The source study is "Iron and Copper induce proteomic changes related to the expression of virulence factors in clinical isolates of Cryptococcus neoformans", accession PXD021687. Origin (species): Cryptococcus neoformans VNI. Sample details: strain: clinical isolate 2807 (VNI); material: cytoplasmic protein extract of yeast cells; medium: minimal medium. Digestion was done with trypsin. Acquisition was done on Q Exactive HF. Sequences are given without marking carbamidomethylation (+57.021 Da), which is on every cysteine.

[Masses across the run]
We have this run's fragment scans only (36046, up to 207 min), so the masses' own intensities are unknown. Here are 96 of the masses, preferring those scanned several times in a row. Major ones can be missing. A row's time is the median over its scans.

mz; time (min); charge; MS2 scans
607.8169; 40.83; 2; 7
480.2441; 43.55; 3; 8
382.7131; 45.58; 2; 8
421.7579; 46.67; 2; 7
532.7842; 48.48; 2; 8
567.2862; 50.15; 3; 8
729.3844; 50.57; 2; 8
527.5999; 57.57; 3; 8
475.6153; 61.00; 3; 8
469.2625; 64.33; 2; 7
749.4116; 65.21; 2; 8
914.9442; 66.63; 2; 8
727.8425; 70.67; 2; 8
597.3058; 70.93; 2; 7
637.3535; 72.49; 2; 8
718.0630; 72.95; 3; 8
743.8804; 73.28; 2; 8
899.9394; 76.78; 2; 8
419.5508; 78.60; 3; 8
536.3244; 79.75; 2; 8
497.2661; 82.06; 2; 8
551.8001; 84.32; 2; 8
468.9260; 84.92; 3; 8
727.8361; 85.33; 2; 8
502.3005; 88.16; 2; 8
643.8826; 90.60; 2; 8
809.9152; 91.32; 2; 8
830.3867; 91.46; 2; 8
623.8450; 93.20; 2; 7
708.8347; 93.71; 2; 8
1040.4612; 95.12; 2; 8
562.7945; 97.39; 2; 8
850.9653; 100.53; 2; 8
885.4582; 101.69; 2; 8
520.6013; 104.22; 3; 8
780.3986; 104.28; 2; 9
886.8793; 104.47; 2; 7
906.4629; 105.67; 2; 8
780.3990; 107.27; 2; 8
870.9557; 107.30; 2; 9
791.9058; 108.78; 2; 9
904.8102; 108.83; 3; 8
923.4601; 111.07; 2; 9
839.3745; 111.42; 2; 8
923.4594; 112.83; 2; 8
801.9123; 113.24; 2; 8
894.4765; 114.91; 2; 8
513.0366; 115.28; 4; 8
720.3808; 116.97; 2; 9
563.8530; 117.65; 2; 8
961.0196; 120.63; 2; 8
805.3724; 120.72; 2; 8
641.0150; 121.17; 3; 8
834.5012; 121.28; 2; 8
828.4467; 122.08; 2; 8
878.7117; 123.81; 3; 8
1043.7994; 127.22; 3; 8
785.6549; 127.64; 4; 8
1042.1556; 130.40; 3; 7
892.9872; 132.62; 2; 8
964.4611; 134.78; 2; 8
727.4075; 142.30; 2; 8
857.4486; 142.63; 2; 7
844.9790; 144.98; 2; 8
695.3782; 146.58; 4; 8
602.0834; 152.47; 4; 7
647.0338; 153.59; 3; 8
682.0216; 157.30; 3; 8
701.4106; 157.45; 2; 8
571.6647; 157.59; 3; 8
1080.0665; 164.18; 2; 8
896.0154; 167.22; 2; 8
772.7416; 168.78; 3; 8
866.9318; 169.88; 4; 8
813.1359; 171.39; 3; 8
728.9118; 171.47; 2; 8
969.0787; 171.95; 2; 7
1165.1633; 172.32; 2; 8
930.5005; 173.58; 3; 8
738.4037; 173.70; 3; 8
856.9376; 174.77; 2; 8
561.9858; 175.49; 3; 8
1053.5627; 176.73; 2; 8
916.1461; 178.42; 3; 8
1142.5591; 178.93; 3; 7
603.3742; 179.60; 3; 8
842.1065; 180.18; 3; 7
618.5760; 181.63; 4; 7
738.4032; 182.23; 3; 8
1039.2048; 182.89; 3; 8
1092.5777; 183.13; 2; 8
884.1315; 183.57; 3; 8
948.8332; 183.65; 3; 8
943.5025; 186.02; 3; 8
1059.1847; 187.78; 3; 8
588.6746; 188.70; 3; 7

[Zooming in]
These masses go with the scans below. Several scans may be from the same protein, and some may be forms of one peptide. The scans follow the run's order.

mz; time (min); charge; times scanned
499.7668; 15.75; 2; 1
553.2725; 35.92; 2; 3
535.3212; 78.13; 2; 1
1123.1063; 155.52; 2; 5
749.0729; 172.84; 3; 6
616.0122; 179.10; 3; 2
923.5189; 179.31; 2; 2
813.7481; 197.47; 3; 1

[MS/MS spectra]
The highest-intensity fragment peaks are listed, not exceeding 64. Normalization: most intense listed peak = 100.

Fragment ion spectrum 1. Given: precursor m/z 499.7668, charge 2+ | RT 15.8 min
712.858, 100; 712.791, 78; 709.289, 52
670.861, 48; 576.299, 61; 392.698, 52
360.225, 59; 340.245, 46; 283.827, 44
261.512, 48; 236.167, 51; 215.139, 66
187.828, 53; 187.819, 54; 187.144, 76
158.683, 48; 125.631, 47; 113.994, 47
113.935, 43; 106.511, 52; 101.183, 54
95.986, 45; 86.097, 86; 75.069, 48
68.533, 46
Ions assigned: y4 (360.225); y6 +TD (576.299); y8 2+ +AH (392.698); b2 +LT (215.139); a2 (187.144); imm L/I (86.097)
Shortlist: {"LTAHTDVGGK": "90%"}
Source protein: Inositol-1-monophosphatase (CNAG_01823, T2BNH7)

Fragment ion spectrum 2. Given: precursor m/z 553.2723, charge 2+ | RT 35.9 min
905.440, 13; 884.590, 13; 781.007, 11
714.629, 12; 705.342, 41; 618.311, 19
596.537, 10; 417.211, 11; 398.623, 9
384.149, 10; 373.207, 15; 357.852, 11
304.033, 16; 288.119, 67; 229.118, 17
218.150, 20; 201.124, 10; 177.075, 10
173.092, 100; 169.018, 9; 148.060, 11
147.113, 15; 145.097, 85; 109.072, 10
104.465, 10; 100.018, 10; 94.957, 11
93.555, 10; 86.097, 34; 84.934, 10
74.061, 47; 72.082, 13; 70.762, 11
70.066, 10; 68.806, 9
Ions assigned: y1 +K (147.113); y2 +A (218.150); y6 (618.311); y7 +S (705.342); b2 +TA (173.092); b3 +D (288.119); y2-NH3 (201.124); a1 (74.061); a2 (145.097); internal-DL (229.118); imm V (72.082); imm L/I (86.097)
Shortlist: {"TADLSGEVDAK": "99%"}
Source protein: Inositol-1-monophosphatase (CNAG_01823, T2BNH7)

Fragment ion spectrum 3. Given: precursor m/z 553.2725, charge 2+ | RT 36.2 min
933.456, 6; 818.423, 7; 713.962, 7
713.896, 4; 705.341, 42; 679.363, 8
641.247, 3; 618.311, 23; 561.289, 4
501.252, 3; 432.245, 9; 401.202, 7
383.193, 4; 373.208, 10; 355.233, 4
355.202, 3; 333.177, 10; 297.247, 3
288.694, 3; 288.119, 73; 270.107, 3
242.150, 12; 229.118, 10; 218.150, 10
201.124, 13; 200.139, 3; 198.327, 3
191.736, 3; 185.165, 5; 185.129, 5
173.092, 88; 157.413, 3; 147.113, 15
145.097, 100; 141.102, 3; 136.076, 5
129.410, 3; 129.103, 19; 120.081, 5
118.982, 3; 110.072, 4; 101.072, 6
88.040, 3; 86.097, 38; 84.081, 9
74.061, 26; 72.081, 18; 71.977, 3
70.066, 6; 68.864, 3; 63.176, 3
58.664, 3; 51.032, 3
The same precursor as scan 2 and at about the same time. Shared peaks include that scan's b2, b3, y1, y2, y6 and y7.
Ions assigned: y1 +K (147.113); y2 +A (218.150); y3 +D (333.177); y4 +V (432.245); y5 +E (561.289); y6 +G (618.311); y7 +S (705.341); y8 +L (818.423); y9 +D (933.456); b2 +TA (173.092); b3 +D (288.119); b4 +L (401.202); y1-H2O (129.103); y2-H2O (200.139); y2-NH3 (201.124); b3-H2O (270.107); b4-H2O (383.193); a1 (74.061); a2 (145.097); a4 (373.208); internal-DL (229.118); imm V (72.081); imm K-NH3 (84.081); imm L/I (86.097); imm D (88.040)
Shortlist: {"TADLSGEVDAK": "99%"}
Source protein: Inositol-1-monophosphatase (CNAG_01823, T2BNH7)

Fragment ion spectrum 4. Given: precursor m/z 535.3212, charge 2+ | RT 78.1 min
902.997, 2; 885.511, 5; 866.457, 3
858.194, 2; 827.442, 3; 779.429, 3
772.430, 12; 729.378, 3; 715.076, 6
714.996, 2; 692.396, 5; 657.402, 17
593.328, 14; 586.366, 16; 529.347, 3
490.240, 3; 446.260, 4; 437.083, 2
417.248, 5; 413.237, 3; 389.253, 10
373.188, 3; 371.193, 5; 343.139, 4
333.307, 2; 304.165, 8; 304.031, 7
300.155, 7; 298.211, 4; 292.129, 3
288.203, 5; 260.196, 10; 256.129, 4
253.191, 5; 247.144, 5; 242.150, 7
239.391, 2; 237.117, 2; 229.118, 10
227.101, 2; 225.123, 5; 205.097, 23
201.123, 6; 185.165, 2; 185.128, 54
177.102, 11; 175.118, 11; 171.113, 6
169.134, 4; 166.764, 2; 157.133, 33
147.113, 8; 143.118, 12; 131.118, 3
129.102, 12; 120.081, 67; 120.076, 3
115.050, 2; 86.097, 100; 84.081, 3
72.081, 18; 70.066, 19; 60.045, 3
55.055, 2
Ions assigned: y1 +R (175.118); y2 +I (288.203); y4 +QI (529.347); y5 +G (586.366); y6 +A (657.402); y7 +D (772.430); y8 +L (885.511); b2 +LA (185.128); b3 +L (298.211); b4 +D (413.237); a2 (157.133); internal-LD-CO (201.123); internal-LD (229.118); internal-QI (242.150); internal-ALD (300.155); internal-ALDA (371.193); imm L/I (86.097)
Shortlist: {"LALDAGQIIR": "99%"}
Source protein: Inositol-1-monophosphatase (CNAG_01823, T2BNH7)
Likely co-fragmented peptide: FGSSVFADIK (2+, m/z 535.78): y1 (147.113); b2 (205.097); y2 (260.196); b3 (292.129); y4 (446.260); y5 (593.328); y6 (692.396); y7 (779.429); y8 (866.457)

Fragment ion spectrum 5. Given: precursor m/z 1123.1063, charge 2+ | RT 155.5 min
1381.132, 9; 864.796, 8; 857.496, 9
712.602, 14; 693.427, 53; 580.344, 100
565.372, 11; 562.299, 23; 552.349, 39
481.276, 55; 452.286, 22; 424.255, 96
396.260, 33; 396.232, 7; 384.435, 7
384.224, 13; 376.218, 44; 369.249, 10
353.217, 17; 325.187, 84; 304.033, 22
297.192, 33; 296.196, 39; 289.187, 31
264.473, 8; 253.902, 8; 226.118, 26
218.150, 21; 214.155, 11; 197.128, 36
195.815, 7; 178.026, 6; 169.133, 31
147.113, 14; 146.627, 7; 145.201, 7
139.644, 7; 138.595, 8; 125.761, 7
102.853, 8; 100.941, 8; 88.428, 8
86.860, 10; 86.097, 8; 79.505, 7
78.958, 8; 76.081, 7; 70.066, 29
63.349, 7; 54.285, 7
Ions assigned: y1 +K (147.113); y2 +A (218.150); y3 +A (289.187); y4 +S (376.218); y5 +W (562.299); b3 +GAP (226.118); b4 +V (325.187); b5 +V (424.255); b6 +G (481.276); b7 +V (580.344); b8 +I (693.427); a4 (297.192); a5 (396.260); a7 (552.349); internal-PV-CO (169.133); internal-PV (197.128); internal-PVV (296.196); internal-PVVG (353.217); internal-VGVI (369.249); internal-PVVGV (452.286); internal-PVVGVI (565.372); imm P (70.066); imm L/I (86.097)
Shortlist: {"GAPVVGVIYNPFLDQLWSAAK": "99%"}
Source protein: Inositol-1-monophosphatase (CNAG_01823, T2BNH7)

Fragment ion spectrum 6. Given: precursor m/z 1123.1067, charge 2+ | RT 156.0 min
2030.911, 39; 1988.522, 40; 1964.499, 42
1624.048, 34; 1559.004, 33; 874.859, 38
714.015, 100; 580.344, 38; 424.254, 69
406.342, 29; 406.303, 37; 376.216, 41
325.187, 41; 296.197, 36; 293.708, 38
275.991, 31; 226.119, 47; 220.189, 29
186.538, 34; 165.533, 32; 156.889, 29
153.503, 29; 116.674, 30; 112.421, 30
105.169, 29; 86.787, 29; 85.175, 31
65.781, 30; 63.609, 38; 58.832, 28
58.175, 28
Same precursor as scan 5 and at about the same time. Shared peaks include scan 5's b3, b4, b5, b7 and y4.
Ions assigned: y4 (376.216); b3 +GAP (226.119); b4 +V (325.187); b5 +V (424.254); b7 +GV (580.344); internal-PVV (296.197)
Shortlist: {"GAPVVGVIYNPFLDQLWSAAK": "90%"}
Source protein: Inositol-1-monophosphatase (CNAG_01823, T2BNH7)

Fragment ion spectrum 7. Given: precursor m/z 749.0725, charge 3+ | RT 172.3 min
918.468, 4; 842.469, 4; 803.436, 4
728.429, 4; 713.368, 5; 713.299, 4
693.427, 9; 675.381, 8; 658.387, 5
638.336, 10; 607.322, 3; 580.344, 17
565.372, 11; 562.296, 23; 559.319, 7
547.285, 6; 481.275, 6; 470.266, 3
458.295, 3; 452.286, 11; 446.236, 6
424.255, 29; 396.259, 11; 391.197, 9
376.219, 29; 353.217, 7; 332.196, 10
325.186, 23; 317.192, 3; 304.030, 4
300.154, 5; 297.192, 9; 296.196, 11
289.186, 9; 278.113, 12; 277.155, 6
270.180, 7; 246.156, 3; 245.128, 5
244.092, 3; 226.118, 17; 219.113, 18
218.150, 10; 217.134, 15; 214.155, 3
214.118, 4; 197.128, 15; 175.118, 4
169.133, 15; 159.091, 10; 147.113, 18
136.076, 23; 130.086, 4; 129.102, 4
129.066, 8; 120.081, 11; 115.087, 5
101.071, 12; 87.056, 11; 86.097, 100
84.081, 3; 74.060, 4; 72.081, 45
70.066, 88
Same neutral mass as scan 5, in a different charge state, but 17 min later. The peaks in common include scan 5's b6, b7, b8, y1, y2, y3, y4 and y5.
Ions assigned: y1 +K (147.113); y1 2+ (74.060); y2 +A (218.150); y3 +A (289.186); y4 +S (376.219); y5 +W (562.296); y6 +L (675.381); y7 +Q (803.436); y8 +D (918.468); y11 2+ +PFL (638.336); b2 +GA (129.066); b3 +P (226.118); b4 +V (325.186); b5 +V (424.255); b6 +G (481.275); b7 +V (580.344); b8 +I (693.427); y1-H2O (129.102); y1-NH3 (130.086); a2 (101.071); a4 (297.192); a5 (396.259); internal-PV-CO (169.133); internal-PV (197.128); internal-PF-CO (217.134); internal-DQ (244.092); internal-PF (245.128); internal-GVI (270.180); internal-IY (277.155); internal-YN (278.113); internal-PVV (296.196); internal-PVVG (353.217); internal-IYN (391.197); internal-PVVGV (452.286); internal-PVVGVI (565.372); imm P (70.066); imm V (72.081); imm K-NH3 (84.081); imm L/I (86.097); imm N (87.056); imm F (120.081); imm Y (136.076); imm W (159.091)
Shortlist: {"GAPVVGVIYNPFLDQLWSAAK": "99%"}
Source protein: Inositol-1-monophosphatase (CNAG_01823, T2BNH7)

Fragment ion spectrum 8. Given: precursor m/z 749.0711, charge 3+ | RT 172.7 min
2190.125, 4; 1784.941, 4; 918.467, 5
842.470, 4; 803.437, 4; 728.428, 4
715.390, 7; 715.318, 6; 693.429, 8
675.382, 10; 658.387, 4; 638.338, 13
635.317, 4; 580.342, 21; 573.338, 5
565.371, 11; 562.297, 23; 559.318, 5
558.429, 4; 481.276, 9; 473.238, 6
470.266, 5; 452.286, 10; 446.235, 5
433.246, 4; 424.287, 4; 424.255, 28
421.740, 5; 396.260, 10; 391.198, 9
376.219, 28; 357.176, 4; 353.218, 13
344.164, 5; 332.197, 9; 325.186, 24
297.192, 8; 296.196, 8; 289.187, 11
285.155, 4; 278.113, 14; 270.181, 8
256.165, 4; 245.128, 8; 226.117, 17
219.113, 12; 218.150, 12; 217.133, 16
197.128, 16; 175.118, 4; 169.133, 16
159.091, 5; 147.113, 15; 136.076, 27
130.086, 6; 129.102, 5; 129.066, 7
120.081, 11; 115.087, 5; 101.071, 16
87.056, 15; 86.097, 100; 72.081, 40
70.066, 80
The same precursor as scan 7 and at about the same time. The peaks in common include that scan's y2, y3, y4, y5, y6, y7, y8 and y11 2+.
Ions assigned: y1 +K (147.113); y2 +A (218.150); y3 +A (289.187); y4 +S (376.219); y5 +W (562.297); y6 +L (675.382); y7 +Q (803.437); y8 +D (918.467); y11 2+ +PFL (638.338); b2 +GA (129.066); b3 +P (226.117); b4 +V (325.186); b5 +V (424.255); b6 +G (481.276); b7 +V (580.342); b8 +I (693.429); y1-H2O (129.102); y1-NH3 (130.086); a2 (101.071); a4 (297.192); a5 (396.260); internal-PV-CO (169.133); internal-PV (197.128); internal-PF-CO (217.133); internal-PF (245.128); internal-VVG (256.165); internal-GVI (270.181); internal-YN (278.113); internal-PVV (296.196); internal-PVVG (353.218); internal-LDQ (357.176); internal-IYN (391.198); internal-GVIY (433.246); internal-PVVGV (452.286); internal-PFLD (473.238); internal-PVVGVI (565.371); imm P (70.066); imm V (72.081); imm L/I (86.097); imm N (87.056); imm F (120.081); imm Y (136.076); imm W (159.091)
Shortlist: {"GAPVVGVIYNPFLDQLWSAAK": "99%"}
Source protein: Inositol-1-monophosphatase (CNAG_01823, T2BNH7)

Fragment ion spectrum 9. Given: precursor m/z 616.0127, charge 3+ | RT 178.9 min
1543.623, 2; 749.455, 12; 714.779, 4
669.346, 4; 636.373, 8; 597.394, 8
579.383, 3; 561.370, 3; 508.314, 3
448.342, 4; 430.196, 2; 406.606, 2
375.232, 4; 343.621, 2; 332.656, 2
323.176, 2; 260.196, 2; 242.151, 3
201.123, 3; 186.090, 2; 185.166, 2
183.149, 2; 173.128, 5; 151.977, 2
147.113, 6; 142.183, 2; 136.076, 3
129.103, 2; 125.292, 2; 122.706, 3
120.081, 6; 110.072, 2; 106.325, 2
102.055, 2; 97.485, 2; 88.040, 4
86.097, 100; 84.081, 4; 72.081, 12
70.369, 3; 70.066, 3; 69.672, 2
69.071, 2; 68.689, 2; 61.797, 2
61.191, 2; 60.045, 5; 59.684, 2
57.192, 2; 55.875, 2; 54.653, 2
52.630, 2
Ions assigned: y1 +K (147.113); y2 +I (260.196); y4 +FT (508.314); y5 +Q (636.373); y6 +L (749.455); y6 2+ (375.232); b6 (669.346); y1-H2O (129.103); internal-SI-CO (173.128); internal-SI (201.123); internal-LQ (242.151); imm S (60.045); imm P (70.066); imm K-NH3 (84.081); imm L/I (86.097); imm D (88.040); imm E (102.055); imm F (120.081)
Shortlist: {"TPIELDLDSILQFTIK": "90%"}
Source protein: Inositol-1-monophosphatase (CNAG_01823, T2BNH7)

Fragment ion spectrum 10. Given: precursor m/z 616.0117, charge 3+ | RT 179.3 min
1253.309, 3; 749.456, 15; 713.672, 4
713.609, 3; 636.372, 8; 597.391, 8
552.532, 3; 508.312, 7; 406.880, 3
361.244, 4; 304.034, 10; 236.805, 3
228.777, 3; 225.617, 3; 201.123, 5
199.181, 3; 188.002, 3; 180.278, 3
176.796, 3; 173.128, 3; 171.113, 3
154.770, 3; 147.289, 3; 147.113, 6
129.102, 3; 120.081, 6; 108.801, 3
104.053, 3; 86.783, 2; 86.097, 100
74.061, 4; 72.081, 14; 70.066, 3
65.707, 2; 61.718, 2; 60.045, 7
Same precursor as scan 9 and at about the same time. Shared peaks include scan 9's y1, y4, y5 and y6.
Ions assigned: y1 +K (147.113); y1 2+ (74.061); y3 +TI (361.244); y4 +F (508.312); y5 +Q (636.372); y6 +L (749.456); y1-H2O (129.102); a2 (171.113); internal-SI-CO (173.128); internal-SI (201.123); imm S (60.045); imm P (70.066); imm L/I (86.097); imm F (120.081)
Shortlist: {"TPIELDLDSILQFTIK": "90%"}
Source protein: Inositol-1-monophosphatase (CNAG_01823, T2BNH7)

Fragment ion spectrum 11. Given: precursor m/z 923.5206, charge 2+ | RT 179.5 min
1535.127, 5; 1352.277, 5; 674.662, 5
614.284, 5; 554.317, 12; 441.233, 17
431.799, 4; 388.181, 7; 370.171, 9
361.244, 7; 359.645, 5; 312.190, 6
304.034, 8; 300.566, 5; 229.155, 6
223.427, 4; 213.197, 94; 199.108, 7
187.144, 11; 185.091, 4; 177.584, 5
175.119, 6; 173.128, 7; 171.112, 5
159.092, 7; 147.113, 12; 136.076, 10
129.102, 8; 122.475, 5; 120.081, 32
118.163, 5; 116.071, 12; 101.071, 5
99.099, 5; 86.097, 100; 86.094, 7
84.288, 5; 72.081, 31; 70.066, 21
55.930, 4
Ions assigned: y1 +K (147.113); y3 +TI (361.244); b2 +TP (199.108); b3 +I (312.190); b4 +E (441.233); b5 +L (554.317); y1-H2O (129.102); a2 (171.112); imm P (70.066); imm L/I (86.097); imm Q (101.071); imm F (120.081)
Shortlist: {"TPIELDLDSILQFTIK": "90%"}
Source protein: Inositol-1-monophosphatase (CNAG_01823, T2BNH7)

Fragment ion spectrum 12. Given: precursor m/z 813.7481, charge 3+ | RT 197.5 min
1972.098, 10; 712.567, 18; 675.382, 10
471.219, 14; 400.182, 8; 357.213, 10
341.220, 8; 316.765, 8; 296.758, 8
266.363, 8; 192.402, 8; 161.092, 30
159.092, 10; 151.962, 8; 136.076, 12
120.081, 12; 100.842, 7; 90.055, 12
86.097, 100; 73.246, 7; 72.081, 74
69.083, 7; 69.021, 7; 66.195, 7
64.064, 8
Ions assigned: none
Shortlist: unassigned

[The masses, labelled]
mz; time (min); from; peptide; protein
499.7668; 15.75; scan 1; LTAHTDVGGK; Inositol-1-monophosphatase (T2BNH7)
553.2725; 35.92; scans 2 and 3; TADLSGEVDAK; Inositol-1-monophosphatase (T2BNH7)
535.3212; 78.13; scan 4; LALDAGQIIR; Inositol-1-monophosphatase (T2BNH7)
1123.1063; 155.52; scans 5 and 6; GAPVVGVIYNPFLDQLWSAAK; Inositol-1-monophosphatase (T2BNH7)
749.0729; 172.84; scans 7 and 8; GAPVVGVIYNPFLDQLWSAAK; Inositol-1-monophosphatase (T2BNH7)
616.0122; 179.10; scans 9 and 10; TPIELDLDSILQFTIK; Inositol-1-monophosphatase (T2BNH7)
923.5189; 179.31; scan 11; TPIELDLDSILQFTIK; Inositol-1-monophosphatase (T2BNH7)
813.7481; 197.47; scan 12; unknown; -

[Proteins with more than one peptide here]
- Scans 1, 2, 3, 4, 5, 6, 7, 8, 9, 10 and 11: 5 peptides of Inositol-1-monophosphatase (CNAG_01823, T2BNH7). These scans cover residues 2-27, 120-140, 192-201 and 256-266 of its 307 residues.